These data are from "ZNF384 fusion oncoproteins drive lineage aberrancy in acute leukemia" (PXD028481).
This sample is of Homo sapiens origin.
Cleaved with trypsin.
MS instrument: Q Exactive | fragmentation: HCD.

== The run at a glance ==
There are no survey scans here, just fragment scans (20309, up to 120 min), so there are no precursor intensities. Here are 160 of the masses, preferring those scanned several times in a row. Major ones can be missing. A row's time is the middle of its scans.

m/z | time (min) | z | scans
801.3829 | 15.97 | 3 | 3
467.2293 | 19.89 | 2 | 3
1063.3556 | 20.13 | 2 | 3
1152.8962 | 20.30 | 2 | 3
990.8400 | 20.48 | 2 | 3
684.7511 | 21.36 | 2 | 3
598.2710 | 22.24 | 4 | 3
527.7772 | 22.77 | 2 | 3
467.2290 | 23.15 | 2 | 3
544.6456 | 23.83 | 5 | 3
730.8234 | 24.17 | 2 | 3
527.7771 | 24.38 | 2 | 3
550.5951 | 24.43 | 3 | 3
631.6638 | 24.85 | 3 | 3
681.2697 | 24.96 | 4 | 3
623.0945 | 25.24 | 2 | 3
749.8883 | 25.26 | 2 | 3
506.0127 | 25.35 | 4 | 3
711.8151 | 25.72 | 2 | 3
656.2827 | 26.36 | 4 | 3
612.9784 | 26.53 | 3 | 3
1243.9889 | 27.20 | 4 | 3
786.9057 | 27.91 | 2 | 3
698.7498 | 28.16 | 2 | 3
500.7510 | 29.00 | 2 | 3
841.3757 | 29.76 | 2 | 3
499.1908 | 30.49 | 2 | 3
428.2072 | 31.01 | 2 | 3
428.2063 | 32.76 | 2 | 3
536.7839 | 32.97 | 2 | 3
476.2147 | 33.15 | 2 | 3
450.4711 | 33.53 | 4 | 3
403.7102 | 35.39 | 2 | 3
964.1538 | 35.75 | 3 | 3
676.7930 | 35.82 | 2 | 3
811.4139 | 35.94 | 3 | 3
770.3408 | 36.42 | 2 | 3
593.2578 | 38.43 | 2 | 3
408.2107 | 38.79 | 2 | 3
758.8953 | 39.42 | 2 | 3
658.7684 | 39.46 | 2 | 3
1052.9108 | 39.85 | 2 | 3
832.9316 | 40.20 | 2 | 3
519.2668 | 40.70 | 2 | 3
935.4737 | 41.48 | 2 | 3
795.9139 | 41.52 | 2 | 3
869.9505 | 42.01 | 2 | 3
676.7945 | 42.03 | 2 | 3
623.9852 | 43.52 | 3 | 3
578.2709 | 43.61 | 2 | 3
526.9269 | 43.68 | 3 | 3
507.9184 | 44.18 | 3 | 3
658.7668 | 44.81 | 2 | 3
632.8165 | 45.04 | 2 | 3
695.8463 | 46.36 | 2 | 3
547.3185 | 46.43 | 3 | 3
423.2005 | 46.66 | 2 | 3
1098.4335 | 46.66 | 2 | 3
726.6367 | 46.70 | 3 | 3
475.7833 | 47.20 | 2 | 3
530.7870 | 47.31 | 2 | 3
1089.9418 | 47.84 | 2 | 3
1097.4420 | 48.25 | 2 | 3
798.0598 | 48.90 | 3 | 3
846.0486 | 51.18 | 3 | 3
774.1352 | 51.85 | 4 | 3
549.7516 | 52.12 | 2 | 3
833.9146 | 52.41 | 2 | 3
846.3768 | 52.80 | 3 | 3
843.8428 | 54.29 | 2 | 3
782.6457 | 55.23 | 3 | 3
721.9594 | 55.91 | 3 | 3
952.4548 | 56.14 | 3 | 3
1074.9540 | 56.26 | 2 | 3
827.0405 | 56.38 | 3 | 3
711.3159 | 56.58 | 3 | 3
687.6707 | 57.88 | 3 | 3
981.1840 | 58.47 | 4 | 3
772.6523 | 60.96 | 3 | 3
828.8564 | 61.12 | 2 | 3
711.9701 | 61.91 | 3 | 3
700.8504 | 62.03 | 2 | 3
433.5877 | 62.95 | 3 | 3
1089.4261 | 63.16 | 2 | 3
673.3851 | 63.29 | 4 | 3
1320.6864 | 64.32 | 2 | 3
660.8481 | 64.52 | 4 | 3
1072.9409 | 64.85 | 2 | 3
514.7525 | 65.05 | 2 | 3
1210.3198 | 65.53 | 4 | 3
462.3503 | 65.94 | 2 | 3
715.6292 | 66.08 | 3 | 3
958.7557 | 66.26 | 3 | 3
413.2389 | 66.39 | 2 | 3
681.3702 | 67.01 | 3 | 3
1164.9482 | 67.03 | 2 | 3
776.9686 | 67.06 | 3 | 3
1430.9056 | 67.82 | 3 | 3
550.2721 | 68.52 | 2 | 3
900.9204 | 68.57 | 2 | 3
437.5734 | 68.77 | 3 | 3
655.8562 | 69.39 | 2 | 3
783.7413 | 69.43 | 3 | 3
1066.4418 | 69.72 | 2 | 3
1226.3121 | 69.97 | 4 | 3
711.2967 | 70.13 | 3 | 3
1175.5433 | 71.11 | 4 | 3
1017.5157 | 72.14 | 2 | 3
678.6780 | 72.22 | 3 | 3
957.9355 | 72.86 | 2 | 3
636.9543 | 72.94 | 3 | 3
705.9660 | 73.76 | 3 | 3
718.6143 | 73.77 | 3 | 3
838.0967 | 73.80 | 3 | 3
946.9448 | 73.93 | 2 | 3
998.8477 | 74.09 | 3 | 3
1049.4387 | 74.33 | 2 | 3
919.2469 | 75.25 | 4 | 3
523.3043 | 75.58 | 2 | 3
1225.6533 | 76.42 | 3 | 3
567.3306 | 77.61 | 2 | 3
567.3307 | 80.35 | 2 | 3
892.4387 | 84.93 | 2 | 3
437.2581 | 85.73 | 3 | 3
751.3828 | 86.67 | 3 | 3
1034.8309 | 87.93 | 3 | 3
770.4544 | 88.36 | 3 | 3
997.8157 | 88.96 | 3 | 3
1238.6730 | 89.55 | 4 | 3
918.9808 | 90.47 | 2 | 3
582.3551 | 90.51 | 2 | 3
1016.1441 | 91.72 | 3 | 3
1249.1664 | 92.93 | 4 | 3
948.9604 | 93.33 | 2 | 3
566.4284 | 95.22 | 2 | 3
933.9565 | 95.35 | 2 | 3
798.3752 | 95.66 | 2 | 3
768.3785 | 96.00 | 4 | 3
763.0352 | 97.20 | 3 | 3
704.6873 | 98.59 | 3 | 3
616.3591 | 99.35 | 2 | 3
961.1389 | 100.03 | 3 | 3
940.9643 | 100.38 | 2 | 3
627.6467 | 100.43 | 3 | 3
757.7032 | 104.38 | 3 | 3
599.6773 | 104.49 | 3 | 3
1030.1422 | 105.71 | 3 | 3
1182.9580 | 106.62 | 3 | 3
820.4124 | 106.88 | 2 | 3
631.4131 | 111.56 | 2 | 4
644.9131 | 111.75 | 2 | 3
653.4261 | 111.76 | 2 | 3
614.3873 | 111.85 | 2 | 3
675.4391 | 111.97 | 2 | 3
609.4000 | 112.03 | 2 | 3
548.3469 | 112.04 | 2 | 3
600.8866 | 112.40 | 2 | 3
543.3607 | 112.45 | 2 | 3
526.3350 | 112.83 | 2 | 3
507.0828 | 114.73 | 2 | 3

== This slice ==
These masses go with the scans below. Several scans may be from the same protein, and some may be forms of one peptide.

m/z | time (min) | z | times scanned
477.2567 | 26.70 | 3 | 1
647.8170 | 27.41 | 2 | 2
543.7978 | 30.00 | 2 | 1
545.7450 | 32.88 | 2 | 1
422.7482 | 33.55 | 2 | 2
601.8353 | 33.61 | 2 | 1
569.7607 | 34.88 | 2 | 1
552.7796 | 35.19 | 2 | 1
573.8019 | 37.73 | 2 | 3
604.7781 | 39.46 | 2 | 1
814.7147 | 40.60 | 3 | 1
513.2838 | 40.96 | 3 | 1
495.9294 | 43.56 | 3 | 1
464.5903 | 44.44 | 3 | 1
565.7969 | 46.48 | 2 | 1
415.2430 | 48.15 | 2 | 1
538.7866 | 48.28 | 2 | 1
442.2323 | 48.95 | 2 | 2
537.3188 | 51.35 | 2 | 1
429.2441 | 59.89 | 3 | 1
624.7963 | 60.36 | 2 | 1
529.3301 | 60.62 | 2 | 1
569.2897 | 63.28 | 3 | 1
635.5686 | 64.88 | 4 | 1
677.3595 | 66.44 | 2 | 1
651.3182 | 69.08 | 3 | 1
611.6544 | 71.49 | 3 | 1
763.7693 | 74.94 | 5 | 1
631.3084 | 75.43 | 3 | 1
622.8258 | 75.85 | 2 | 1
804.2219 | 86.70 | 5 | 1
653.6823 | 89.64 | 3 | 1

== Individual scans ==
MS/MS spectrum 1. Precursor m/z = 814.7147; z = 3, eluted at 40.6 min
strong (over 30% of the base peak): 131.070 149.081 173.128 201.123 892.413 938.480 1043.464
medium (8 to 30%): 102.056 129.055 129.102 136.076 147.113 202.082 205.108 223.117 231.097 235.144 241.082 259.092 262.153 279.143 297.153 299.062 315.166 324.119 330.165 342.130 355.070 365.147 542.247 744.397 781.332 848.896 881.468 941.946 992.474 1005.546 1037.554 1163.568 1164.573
Possible identities:
1. SLEETVSASEEENVGHQQAGNVK, 0.99
Ions assigned:
- 102.06: immonium E
- 129.10: y1-H2O
- 147.11: y1
- 173.13: a2
- 201.12: b2
- 231.10: internal-ET
- 241.08: internal-EE-H2O
- 259.09: internal-EE
- 330.17: b3
- 542.25: b5-H2O
- 744.40: y7
- 848.90: y16^2
- 892.41: y17^2
- 938.48: y9
- 941.95: y18^2
- 992.47: y19^2
- 1037.55: y10

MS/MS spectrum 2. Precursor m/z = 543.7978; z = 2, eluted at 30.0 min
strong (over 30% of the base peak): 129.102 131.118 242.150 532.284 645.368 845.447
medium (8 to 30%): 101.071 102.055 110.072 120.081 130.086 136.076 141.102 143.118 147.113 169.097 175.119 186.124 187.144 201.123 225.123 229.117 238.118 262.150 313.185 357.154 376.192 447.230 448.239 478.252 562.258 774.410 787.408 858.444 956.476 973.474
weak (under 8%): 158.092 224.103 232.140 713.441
Possible identities:
1. LQAEISQAAR, 0.99
Ions assigned:
- 101.07: immonium Q
- 102.06: immonium E
- 158.09: y1-NH3
- 175.12: y1
- 201.12: internal-IS
- 225.12: b2-NH3
- 242.15: b2
- 313.19: b3
- 478.25: y9-H2O^2
- 532.28: y5
- 645.37: y6
- 774.41: y7
- 845.45: y8
- 956.48: y9-NH3

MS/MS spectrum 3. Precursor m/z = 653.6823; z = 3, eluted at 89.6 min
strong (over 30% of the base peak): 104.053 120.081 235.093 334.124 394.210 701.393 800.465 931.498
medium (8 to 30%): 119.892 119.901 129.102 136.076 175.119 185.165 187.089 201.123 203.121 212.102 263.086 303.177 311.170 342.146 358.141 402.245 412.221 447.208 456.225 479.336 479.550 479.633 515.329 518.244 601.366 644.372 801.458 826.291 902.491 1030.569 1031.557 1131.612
Possible identities:
1. MMAIAPNVTVMVGELVGAR, 0.99
Ions assigned:
- 104.05: immonium M
- 175.12: y1
- 201.12: internal-VT
- 212.10: internal-PN
- 235.09: a2
- 263.09: b2
- 303.18: y3
- 311.17: internal-PNV
- 334.12: b3
- 402.25: y4
- 412.22: internal-PNVT
- 447.21: b4
- 515.33: y5
- 518.24: b5
- 644.37: y6
- 701.39: y7
- 800.47: y8
- 931.50: y9
- 1030.57: y10
- 1131.61: y11

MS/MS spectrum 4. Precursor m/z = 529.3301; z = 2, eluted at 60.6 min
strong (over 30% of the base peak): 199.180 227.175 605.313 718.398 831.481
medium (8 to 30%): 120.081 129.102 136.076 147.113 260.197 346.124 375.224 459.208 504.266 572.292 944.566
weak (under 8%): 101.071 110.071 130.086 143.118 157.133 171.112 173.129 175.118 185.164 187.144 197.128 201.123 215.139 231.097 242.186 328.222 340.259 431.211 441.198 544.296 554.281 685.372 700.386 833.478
Possible identities:
1. ILLITEDLK, 0.99
Ions assigned:
- 129.10: y1-H2O
- 130.09: y1-NH3
- 147.11: y1
- 187.14: internal-IT-CO
- 197.13: internal-IT-H2O
- 199.18: a2
- 215.14: internal-IT
- 227.18: b2
- 231.10: internal-TE
- 242.19: y2-H2O
- 260.20: y2
- 328.22: internal-LIT
- 340.26: b3
- 346.12: internal-TED
- 375.22: y3
- 459.21: internal-ITED
- 504.27: y4
- 605.31: y5
- 700.39: y6-H2O
- 718.40: y6
- 831.48: y7
- 944.57: y8

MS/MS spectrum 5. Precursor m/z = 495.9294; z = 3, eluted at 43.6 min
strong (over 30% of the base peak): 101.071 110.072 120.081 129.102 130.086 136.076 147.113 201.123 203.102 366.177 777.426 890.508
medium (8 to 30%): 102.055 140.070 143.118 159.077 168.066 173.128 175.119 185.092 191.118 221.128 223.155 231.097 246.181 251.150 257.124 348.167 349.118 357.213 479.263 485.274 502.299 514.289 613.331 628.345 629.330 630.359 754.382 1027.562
Possible identities:
1. TEDIHLFQQQVK, 0.99
Ions assigned:
- 101.07: immonium Q
- 102.06: immonium E
- 110.07: immonium H
- 120.08: immonium F
- 129.10: y1-H2O
- 130.09: y1-NH3
- 147.11: y1
- 203.10: a2
- 223.16: internal-IH-CO
- 231.10: b2
- 246.18: y2
- 251.15: internal-IH
- 257.12: internal-QQ
- 357.21: y3-NH3
- 366.18: internal-DIH
- 479.26: internal-DIHL
- 485.27: y4-NH3
- 502.30: y4
- 514.29: y8^2
- 613.33: y5-NH3
- 628.35: y10^2
- 630.36: y5
- 777.43: y6
- 890.51: y7
- 1027.56: y8

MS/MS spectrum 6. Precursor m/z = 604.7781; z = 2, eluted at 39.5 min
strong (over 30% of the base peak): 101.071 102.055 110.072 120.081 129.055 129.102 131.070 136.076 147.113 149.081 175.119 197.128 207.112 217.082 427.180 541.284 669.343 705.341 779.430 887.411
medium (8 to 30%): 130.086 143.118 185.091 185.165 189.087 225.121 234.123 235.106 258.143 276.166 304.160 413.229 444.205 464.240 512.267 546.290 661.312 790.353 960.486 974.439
Possible identities:
1. AYSPEDLEER, 0.99
Ions assigned:
- 102.06: immonium E
- 136.08: immonium Y
- 175.12: y1
- 207.11: a2
- 235.11: b2
- 304.16: y2
- 444.21: y7^2
- 546.29: y4
- 661.31: y5
- 790.35: y6
- 887.41: y7
- 974.44: y8

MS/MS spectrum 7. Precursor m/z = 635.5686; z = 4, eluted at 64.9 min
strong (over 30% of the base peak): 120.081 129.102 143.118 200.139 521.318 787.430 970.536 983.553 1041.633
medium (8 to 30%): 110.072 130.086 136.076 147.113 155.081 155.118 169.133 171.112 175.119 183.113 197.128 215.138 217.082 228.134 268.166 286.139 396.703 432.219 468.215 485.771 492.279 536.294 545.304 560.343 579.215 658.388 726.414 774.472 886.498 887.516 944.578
Possible identities:
1. (-17.03)-QSQHDKIDASELSFPFHESILK, 0.60
Ions assigned:
- 110.07: immonium H
- 120.08: immonium F
- 129.10: y1-H2O
- 130.09: y1-NH3
- 147.11: y1
- 468.22: b8^2
- 485.77: y8^2
- 579.22: b5
- 726.41: y6
- 970.54: y8
Looks chimeric with: NIPGITLLNVSK, 2+, precursor 634.88. Ions: b2 228.13, y5 560.34, y7 774.47, y9 944.58, y10 1041.63

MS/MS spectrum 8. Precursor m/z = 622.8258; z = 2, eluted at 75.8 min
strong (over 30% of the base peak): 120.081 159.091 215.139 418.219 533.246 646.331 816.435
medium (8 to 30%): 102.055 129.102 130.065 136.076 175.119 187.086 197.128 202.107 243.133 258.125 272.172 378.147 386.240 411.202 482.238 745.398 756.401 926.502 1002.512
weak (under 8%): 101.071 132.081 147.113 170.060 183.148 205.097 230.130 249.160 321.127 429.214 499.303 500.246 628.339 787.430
Possible identities:
1. (+42.01)-MRGAARAAWGR, 0.70
Ions assigned:
- 159.09: immonium W
- 175.12: y1
- 418.22: y3
- 756.40: b7
- 787.43: y7

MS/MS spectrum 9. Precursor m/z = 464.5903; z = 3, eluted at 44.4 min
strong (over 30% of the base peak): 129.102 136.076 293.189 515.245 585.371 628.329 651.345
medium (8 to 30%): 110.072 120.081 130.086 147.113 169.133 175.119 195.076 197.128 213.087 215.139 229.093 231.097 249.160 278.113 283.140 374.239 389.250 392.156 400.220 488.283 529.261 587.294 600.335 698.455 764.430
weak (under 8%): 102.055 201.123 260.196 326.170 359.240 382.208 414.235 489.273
Possible identities:
1. GDKVDILYNNIK, 0.99
Ions assigned:
- 129.10: y1-H2O
- 130.09: y1-NH3
- 136.08: immonium Y
- 147.11: y1
- 229.09: internal-NN
- 260.20: y2
- 278.11: internal-YN
- 283.14: b3-H2O
- 374.24: y3
- 382.21: b4-H2O
- 392.16: internal-YNN
- 400.22: b4
- 488.28: y4
- 515.25: b5
- 600.34: a6
- 628.33: b6
- 651.35: y5
- 764.43: y6

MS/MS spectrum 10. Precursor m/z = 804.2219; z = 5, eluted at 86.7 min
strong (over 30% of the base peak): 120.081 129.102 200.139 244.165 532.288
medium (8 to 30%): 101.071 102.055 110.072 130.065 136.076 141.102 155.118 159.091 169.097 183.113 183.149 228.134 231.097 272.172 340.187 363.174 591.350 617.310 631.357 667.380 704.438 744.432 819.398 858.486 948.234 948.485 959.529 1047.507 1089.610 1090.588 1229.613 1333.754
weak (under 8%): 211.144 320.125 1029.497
Possible identities:
1. NLGDVGEKETETEVLLLEHDVPHQPFSQAVLSFLPK isolated at M+1, 0.60
Ions assigned:
- 101.07: immonium Q
- 102.06: immonium E
- 110.07: immonium H
- 120.08: immonium F
- 129.10: y1-H2O
- 200.14: a2
- 228.13: b2
- 244.17: y2
- 591.35: y5
- 667.38: y12^2
- 704.44: y6
- 1333.75: y12

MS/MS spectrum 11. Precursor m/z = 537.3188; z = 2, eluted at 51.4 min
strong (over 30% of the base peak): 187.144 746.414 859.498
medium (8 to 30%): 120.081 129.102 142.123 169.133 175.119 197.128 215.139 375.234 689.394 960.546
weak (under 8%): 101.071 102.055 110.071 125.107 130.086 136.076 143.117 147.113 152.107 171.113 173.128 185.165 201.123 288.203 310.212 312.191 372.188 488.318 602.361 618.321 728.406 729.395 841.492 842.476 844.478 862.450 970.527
Possible identities:
1. LTIGSNLSIR, 0.99
Ions assigned:
- 143.12: internal-IG-CO
- 171.11: internal-IG
- 173.13: internal-LS-CO
- 175.12: y1
- 187.14: a2
- 197.13: b2-H2O
- 201.12: internal-LS
- 215.14: b2
- 288.20: y2
- 310.21: b3-H2O
- 372.19: internal-IGSN
- 375.23: y3
- 488.32: y4
- 602.36: y5
- 689.39: y6
- 728.41: y7-H2O
- 746.41: y7
- 841.49: y8-H2O
- 842.48: y8-NH3
- 859.50: y8
- 960.55: y9

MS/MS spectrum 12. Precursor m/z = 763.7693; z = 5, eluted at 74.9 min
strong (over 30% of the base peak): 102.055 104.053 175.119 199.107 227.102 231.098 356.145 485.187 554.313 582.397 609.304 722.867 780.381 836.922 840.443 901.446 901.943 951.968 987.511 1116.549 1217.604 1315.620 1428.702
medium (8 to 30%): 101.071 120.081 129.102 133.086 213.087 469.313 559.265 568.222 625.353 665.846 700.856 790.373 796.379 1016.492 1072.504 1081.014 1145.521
Possible identities:
1. MGGEDDELKGLLGLPEEETELDNLTEFNTAHNKR, 0.99
Ions assigned:
- 102.06: immonium E
- 104.05: immonium M
- 120.08: immonium F
- 175.12: y1
- 199.11: internal-PE-CO
- 213.09: internal-ET-H2O
- 227.10: internal-PE
- 231.10: internal-ET
- 356.15: internal-PEE
- 485.19: internal-PEEE
- 554.31: y4
- 609.30: y10^2
- 625.35: y5
- 665.85: y11^2
- 722.87: y12^2
- 780.38: y13^2
- 796.38: y20^3
- 836.92: y14^2
- 840.44: y7
- 901.45: y15^2
- 901.94: y15^2 13C
- 951.97: y16^2
- 987.51: y8
- 1016.49: y17^2
- 1072.50: y18-NH3^2
- 1081.01: y18^2
- 1116.55: y9
- 1145.52: b11
- 1217.60: y10
- 1315.62: b13
- 1428.70: b14

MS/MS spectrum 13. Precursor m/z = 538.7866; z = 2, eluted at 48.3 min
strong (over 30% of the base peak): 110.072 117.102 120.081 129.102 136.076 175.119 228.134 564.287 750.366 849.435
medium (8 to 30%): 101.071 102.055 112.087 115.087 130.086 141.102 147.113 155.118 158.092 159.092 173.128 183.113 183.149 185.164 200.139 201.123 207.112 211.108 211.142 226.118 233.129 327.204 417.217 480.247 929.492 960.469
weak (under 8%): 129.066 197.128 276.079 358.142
Possible identities:
1. VQVWFQNR, 0.99
Ions assigned:
- 101.07: immonium Q
- 112.09: immonium R-NH3
- 120.08: immonium F
- 158.09: y1-NH3
- 159.09: immonium W
- 175.12: y1
- 200.14: a2
- 211.11: b2-NH3
- 228.13: b2
- 327.20: b3
- 417.22: y3
- 564.29: y4
- 750.37: y5
- 849.44: y6
- 960.47: y7-NH3

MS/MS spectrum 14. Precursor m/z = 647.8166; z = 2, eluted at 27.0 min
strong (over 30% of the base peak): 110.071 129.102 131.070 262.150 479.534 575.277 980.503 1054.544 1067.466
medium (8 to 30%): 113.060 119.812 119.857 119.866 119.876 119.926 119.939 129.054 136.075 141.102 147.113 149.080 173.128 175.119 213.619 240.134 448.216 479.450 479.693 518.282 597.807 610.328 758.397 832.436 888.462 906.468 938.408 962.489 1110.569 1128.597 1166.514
Possible identities:
1. KVEFTDSPESR, 0.99
Ions assigned:
- 175.12: y1
- 262.15: y2
- 575.28: y5
- 938.41: y8
- 1067.47: y9
- 1166.51: y10

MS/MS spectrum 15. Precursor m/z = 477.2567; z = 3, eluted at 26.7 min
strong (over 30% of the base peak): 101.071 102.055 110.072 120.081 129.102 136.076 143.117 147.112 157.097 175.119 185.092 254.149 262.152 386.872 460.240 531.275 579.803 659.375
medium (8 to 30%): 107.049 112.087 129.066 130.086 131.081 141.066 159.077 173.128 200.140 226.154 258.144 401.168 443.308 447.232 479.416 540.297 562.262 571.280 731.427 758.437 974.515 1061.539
Possible identities:
1. ASLPSSEVAKPSEK, 0.99
Ions assigned:
- 102.06: immonium E
- 129.10: y1-H2O
- 130.09: y1-NH3
- 131.08: a2
- 141.07: b2-H2O
- 147.11: y1
- 159.08: b2
- 254.15: b3-H2O
- 258.14: y2-H2O
- 386.87: y11^3
- 401.17: internal-PSSE
- 460.24: y4
- 531.28: y10^2
- 579.80: y11^2
- 659.38: y6
- 758.44: y7
- 974.52: y9
- 1061.54: y10

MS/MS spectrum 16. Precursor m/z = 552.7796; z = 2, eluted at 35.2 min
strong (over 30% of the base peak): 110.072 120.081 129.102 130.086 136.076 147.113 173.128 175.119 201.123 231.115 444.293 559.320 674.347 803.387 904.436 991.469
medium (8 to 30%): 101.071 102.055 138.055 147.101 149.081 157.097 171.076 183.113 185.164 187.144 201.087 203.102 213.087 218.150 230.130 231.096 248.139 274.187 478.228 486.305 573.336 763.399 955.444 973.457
Possible identities:
1. ISTEDDGLVR, 0.99
Ions assigned:
- 102.06: immonium E
- 173.13: a2
- 175.12: y1
- 183.11: b2-H2O
- 201.12: b2
- 203.10: internal-TE-CO
- 213.09: internal-TE-H2O
- 231.10: internal-TE
- 274.19: y2
- 444.29: y4
- 559.32: y5
- 674.35: y6
- 803.39: y7
- 904.44: y8
- 973.46: y9-H2O
- 991.47: y9

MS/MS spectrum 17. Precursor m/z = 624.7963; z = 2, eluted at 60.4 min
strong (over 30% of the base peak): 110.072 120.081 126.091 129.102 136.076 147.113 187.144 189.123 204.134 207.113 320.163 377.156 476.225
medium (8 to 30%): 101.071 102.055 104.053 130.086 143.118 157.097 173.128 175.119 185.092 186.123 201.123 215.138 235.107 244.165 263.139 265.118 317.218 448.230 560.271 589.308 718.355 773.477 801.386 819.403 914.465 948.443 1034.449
Possible identities:
1. TLDDMISYYK, 0.90
Ions assigned:
- 104.05: immonium M
- 129.10: y1-H2O
- 130.09: y1-NH3
- 136.08: immonium Y
- 147.11: y1
- 187.14: a2
- 215.14: b2
- 560.27: y4
- 1034.45: y8

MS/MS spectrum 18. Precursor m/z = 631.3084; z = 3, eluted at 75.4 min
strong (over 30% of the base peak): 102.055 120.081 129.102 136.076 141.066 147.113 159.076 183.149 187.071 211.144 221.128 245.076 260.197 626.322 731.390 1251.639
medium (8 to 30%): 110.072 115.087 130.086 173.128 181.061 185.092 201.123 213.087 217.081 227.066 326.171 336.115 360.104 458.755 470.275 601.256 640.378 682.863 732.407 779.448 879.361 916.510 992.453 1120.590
Possible identities:
1. ADEDPIMGFHQMFLLK, 0.99
Ions assigned:
- 102.06: immonium E
- 110.07: immonium H
- 120.08: immonium F
- 129.10: y1-H2O
- 130.09: y1-NH3
- 147.11: y1
- 159.08: a2
- 183.15: internal-PI-CO
- 185.09: internal-DP-CO
- 187.07: b2
- 211.14: internal-PI
- 213.09: internal-DP
- 217.08: internal-DE-CO
- 227.07: internal-DE-H2O
- 245.08: internal-DE
- 260.20: y2
- 326.17: internal-DPI
- 360.10: internal-DED
- 458.76: y7^2
- 626.32: y10^2
- 682.86: y11^2
- 731.39: y12^2
- 779.45: y6
- 916.51: y7
- 1120.59: y9
- 1251.64: y10

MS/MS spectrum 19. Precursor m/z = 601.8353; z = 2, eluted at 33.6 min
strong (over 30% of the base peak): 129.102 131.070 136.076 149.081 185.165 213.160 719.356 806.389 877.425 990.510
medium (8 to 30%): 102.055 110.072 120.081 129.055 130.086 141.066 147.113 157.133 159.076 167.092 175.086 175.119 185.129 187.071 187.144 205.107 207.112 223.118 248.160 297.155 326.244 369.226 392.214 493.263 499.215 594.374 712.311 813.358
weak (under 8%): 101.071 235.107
Possible identities:
1. VILASPETSSAK, 0.99
Ions assigned:
- 102.06: immonium E
- 129.10: y1-H2O
- 130.09: y1-NH3
- 141.07: internal-AS-H2O
- 147.11: y1
- 157.13: internal-LA-CO
- 159.08: internal-AS
- 185.13: internal-LA
- 185.17: a2
- 213.16: b2
- 326.24: b3
- 392.21: y4
- 493.26: y5
- 719.36: y7
- 806.39: y8
- 877.43: y9
- 990.51: y10

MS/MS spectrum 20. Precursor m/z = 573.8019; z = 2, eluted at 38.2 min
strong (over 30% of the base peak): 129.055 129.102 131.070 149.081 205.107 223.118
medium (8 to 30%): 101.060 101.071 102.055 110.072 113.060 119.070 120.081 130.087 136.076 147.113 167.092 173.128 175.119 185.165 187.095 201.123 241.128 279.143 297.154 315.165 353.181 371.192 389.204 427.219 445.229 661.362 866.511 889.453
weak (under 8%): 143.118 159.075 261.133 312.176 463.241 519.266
Possible identities:
1. VGTPMSLTGQR, 0.90
Ions assigned:
- 101.07: immonium Q
- 129.10: a2
- 175.12: y1
- 445.23: y8^2
- 661.36: y6
- 889.45: y8

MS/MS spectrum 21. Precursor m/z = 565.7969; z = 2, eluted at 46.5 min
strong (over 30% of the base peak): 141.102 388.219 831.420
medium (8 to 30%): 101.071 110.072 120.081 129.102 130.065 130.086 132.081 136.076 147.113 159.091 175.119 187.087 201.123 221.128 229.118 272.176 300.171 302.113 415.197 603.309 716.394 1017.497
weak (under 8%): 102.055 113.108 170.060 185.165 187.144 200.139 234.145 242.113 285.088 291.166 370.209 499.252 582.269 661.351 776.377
Possible identities:
1. IWDISQPGSK, 0.99
Ions assigned:
- 101.07: immonium Q
- 129.10: y1-H2O
- 130.09: y1-NH3
- 147.11: y1
- 159.09: immonium W
- 201.12: internal-IS
- 229.12: internal-DI
- 234.15: y2
- 242.11: internal-PGS
- 272.18: a2
- 291.17: y3
- 300.17: b2
- 302.11: internal-WD
- 370.21: y4-H2O
- 388.22: y4
- 415.20: b3
- 499.25: y5-NH3
- 603.31: y6
- 716.39: y7
- 831.42: y8
- 1017.50: y9

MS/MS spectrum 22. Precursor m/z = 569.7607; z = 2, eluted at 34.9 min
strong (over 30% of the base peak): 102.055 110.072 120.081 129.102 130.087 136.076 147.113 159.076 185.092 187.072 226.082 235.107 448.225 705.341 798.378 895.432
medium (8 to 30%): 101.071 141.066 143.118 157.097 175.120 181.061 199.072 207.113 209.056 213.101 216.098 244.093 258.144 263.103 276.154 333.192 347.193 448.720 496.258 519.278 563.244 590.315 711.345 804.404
Possible identities:
1. ENPSSQYWK, 0.99
Ions assigned:
- 101.07: immonium Q
- 102.06: a1
- 129.10: y1-H2O
- 130.09: y1-NH3
- 136.08: immonium Y
- 147.11: y1
- 216.10: a2
- 226.08: b2-H2O
- 244.09: b2
- 333.19: y2
- 496.26: y3
- 563.24: internal-PSSQY
- 711.35: y5
- 798.38: y6
- 895.43: y7

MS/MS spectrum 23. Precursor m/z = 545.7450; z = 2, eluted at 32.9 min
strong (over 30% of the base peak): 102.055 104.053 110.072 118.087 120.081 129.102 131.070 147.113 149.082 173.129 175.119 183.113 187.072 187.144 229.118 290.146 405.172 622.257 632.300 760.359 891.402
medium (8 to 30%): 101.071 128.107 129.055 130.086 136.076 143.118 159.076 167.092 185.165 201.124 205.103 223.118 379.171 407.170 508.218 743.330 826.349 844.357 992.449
Possible identities:
1. ETGHTNFGEV, 0.60
Ions assigned:
- 102.06: a1
- 110.07: immonium H
- 118.09: y1
- 120.08: immonium F
- 229.12: y2-H2O
- 407.17: b4-H2O
- 508.22: b5-H2O
- 622.26: b6-H2O
- 826.35: b8-H2O
- 844.36: b8

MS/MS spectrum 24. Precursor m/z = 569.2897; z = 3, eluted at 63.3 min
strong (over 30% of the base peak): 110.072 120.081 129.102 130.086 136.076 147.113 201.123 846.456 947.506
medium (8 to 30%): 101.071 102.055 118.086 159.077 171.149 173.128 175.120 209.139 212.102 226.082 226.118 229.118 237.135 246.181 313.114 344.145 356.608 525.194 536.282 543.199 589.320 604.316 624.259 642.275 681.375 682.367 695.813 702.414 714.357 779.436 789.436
Possible identities:
1. ENSETVVTGSLDDLVK, 0.90
Ions assigned:
- 102.06: a1
- 129.10: y1-H2O
- 130.09: y1-NH3
- 147.11: y1
- 226.08: b2-H2O
- 246.18: y2
- 313.11: b3-H2O
- 344.15: internal-LDD
- 589.32: y5
- 642.28: b6-H2O
- 789.44: y7
- 846.46: y8
- 947.51: y9

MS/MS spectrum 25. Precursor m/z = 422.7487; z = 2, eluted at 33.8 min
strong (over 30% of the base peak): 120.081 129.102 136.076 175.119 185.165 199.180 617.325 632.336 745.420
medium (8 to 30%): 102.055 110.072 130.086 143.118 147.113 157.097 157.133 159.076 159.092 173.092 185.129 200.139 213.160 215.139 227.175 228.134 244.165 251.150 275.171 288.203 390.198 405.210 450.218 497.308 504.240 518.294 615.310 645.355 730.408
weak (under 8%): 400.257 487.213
Possible identities:
1. VLNLTER, 0.99
Ions assigned:
- 102.06: immonium E
- 175.12: y1
- 185.17: a2
- 213.16: b2
- 405.21: y3
- 518.29: y4
- 615.31: y5-NH3
- 632.34: y5
- 745.42: y6

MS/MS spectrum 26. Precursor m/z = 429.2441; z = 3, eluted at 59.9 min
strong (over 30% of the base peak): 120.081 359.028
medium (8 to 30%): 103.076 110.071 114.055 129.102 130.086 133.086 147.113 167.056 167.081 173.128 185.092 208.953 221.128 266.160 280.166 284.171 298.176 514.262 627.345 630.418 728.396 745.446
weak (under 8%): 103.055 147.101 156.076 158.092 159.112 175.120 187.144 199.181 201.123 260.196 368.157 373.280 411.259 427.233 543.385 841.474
Possible identities:
1. FPSLLTLTEHK, 0.99
Ions assigned:
- 110.07: immonium H
- 120.08: immonium F
- 129.10: y1-H2O
- 130.09: y1-NH3
- 147.11: y1
- 266.16: y2-H2O
- 280.17: internal-PSL-H2O
- 284.17: y2
- 298.18: internal-PSL
- 368.16: internal-TEH
- 411.26: internal-PSLL
- 427.23: b4-H2O
- 514.26: y4
- 627.35: y5
- 728.40: y6
- 841.47: y7

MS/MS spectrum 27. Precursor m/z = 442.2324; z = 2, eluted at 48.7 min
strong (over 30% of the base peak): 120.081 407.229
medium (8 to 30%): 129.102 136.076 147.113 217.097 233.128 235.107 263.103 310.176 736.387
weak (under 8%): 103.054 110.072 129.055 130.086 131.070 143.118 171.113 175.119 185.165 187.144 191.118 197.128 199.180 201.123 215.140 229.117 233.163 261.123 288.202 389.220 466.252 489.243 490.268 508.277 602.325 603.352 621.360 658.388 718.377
Possible identities:
1. FDLDVFK, 0.95
Ions assigned:
- 120.08: immonium F
- 129.10: y1-H2O
- 130.09: y1-NH3
- 147.11: y1
- 201.12: internal-DL-CO
- 229.12: internal-DL
- 235.11: a2
- 263.10: b2
- 490.27: y4-H2O
- 508.28: y4
- 603.35: y5-H2O
- 621.36: y5
- 718.38: y6-H2O
- 736.39: y6

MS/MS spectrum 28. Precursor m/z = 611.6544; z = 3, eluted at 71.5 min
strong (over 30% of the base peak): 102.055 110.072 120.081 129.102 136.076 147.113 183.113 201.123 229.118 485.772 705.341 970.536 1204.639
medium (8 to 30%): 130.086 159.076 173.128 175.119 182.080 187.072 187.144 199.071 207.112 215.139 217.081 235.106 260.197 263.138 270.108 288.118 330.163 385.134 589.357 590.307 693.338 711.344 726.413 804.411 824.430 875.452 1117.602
Possible identities:
1. IDASELSFPFHESILK, 0.99
Ions assigned:
- 102.06: immonium E
- 110.07: immonium H
- 120.08: immonium F
- 129.10: y1-H2O
- 130.09: y1-NH3
- 147.11: y1
- 159.08: internal-AS
- 187.07: internal-DA
- 187.14: y3^2
- 199.07: internal-SE-H2O
- 201.12: a2
- 207.11: internal-SF-CO
- 217.08: internal-SE
- 229.12: b2
- 235.11: internal-SF
- 260.20: y2
- 270.11: internal-ASE-H2O
- 288.12: internal-ASE
- 485.77: y8^2
- 589.36: y5
- 711.34: internal-PFHESI
- 726.41: y6
- 970.54: y8
- 1117.60: y9
- 1204.64: y10

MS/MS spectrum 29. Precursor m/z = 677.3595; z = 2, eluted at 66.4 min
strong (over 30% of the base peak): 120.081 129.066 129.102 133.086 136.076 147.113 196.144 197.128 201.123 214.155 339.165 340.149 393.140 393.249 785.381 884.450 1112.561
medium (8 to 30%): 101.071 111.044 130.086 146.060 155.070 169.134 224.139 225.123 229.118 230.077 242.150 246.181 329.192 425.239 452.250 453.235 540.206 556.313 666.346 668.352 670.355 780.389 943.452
Possible identities:
1. QIDLVDNYFVK, 0.99
Ions assigned:
- 101.07: a1
- 120.08: immonium F
- 129.10: y1-H2O
- 130.09: y1-NH3
- 136.08: immonium Y
- 147.11: y1
- 201.12: internal-ID-CO
- 214.16: a2
- 224.14: b2-H2O
- 225.12: b2-NH3
- 229.12: internal-ID
- 230.08: internal-DN
- 242.15: b2
- 246.18: y2
- 339.17: b3-H2O
- 340.15: b3-NH3
- 393.14: internal-DNY
- 393.25: y3
- 452.25: b4-H2O
- 453.24: b4-NH3
- 540.21: internal-DNYF
- 556.31: y4
- 666.35: b6-H2O
- 668.35: parent-H2O^2
- 670.36: y5
- 780.39: b7-H2O
- 785.38: y6
- 884.45: y7
- 943.45: b8-H2O
- 1112.56: y9

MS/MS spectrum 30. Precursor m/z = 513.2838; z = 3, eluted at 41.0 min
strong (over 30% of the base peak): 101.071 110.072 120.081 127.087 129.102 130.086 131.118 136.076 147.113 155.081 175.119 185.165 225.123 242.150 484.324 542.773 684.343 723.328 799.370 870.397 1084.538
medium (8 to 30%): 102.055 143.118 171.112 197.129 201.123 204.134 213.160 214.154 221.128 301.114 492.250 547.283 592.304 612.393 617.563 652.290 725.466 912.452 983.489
Possible identities:
1. IQIVTALDHNTQGK, 0.99
Ions assigned:
- 101.07: immonium Q
- 110.07: immonium H
- 129.10: y1-H2O
- 130.09: y1-NH3
- 147.11: y1
- 204.13: y2
- 214.15: a2
- 225.12: b2-NH3
- 242.15: b2
- 492.25: y9^2
- 542.77: y10^2
- 547.28: y5
- 592.30: y11^2
- 684.34: y6
- 799.37: y7
- 912.45: y8
- 983.49: y9
- 1084.54: y10

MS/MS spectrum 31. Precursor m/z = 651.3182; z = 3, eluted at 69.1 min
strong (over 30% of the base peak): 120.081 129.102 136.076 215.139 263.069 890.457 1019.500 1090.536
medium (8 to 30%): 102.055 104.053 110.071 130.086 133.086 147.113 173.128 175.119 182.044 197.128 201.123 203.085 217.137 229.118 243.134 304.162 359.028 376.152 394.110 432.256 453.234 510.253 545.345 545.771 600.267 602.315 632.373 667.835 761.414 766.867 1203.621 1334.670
Possible identities:
1. ELLDM(+15.99)MIAEEESLKER, 0.99
Ions assigned:
- 102.06: a1
- 104.05: immonium M
- 173.13: internal-SL-CO
- 175.12: y1
- 201.12: internal-SL
- 215.14: a2
- 229.12: internal-LD
- 243.13: b2
- 263.07: internal-DM(+15.99)
- 304.16: y2
- 376.15: internal-LDM(+15.99)
- 394.11: internal-DM(+15.99)M
- 432.26: y3
- 453.23: b4-H2O
- 510.25: y8^2
- 545.35: y4
- 545.77: y9^2
- 600.27: b5-H2O
- 602.32: y10^2
- 632.37: y5
- 667.84: y11^2
- 761.41: y6
- 890.46: y7
- 1019.50: y8
- 1090.54: y9
- 1203.62: y10
- 1334.67: y11

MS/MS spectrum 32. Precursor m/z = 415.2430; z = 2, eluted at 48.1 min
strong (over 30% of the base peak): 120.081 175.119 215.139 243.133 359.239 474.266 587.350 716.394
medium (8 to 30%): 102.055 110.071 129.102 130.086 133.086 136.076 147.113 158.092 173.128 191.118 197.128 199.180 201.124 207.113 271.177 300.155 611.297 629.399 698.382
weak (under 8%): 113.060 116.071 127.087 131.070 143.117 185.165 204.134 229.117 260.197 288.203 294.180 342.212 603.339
Possible identities:
1. LELDALR, 0.99
Ions assigned:
- 102.06: immonium E
- 158.09: y1-NH3
- 175.12: y1
- 201.12: internal-LD-CO
- 215.14: a2
- 229.12: internal-LD
- 243.13: b2
- 271.18: y2-NH3
- 288.20: y2
- 294.18: y5^2
- 300.16: internal-LDA
- 342.21: y3-NH3
- 359.24: y3
- 474.27: y4
- 587.35: y5
- 698.38: y6-H2O
- 716.39: y6

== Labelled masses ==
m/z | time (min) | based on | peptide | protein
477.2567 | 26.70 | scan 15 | ASLPSSEVAKPSEK | TRPS1
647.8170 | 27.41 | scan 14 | KVEFTDSPESR | PITX2
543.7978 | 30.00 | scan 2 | LQAEISQAAR | PRPF3
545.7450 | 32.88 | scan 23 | ETGHTNFGEV (uncertain) | YOD1, if the peptide is right
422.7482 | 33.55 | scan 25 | VLNLTER | HOXC9
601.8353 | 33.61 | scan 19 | VILASPETSSAK | NR2C2
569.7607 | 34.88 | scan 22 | ENPSSQYWK | GMNN
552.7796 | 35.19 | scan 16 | ISTEDDGLVR | UBR7
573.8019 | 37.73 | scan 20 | VGTPMSLTGQR | TAF9
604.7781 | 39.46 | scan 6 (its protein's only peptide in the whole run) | AYSPEDLEER | GEMIN6 (rests on one peptide)
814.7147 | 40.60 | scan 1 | SLEETVSASEEENVGHQQAGNVK | MRNIP
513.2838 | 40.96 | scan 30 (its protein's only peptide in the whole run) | IQIVTALDHNTQGK | NR2C1 (rests on one peptide)
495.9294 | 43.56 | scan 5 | TEDIHLFQQQVK | C3orf38
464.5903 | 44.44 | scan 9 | GDKVDILYNNIK | SUPT16H
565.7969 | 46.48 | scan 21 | IWDISQPGSK | TLE3
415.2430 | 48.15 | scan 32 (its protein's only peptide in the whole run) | LELDALR | MAFF (or a close relative) (rests on one peptide)
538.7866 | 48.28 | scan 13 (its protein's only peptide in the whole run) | VQVWFQNR | ESX1 (or a close relative) (rests on one peptide)
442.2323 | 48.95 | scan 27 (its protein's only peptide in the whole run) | FDLDVFK | OGDH (rests on one peptide)
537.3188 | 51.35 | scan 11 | LTIGSNLSIR | XRCC5
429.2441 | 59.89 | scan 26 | FPSLLTLTEHK | ZNF521 (or a close relative)
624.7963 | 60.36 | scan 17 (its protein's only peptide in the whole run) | TLDDMISYYK | CCDC174 (rests on one peptide)
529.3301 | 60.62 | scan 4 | ILLITEDLK | PPID
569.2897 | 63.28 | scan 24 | ENSETVVTGSLDDLVK | SKIC8
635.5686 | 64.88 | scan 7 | (-17.03)-QSQHDKIDASELSFPFHESILK (uncertain) | TMPO, if the peptide is right
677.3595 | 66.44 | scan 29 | QIDLVDNYFVK | TRIM33
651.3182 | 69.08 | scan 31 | ELLDM(+15.99)MIAEEESLKER | PRC1
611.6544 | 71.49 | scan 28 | IDASELSFPFHESILK | TMPO
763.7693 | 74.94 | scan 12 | MGGEDDELKGLLGLPEEETELDNLTEFNTAHNKR | PPP1R8
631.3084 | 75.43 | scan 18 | ADEDPIMGFHQMFLLK | NUTF2
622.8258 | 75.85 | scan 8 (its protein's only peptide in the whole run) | (+42.01)-MRGAARAAWGR (uncertain) | METRNL, if the peptide is right (rests on one peptide)
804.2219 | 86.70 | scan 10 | NLGDVGEKETETEVLLLEHDVPHQPFSQAVLSFLPK isolated at M+1 (uncertain) | DIS3, if the peptide is right
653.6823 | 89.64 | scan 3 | MMAIAPNVTVMVGELVGAR | NOP58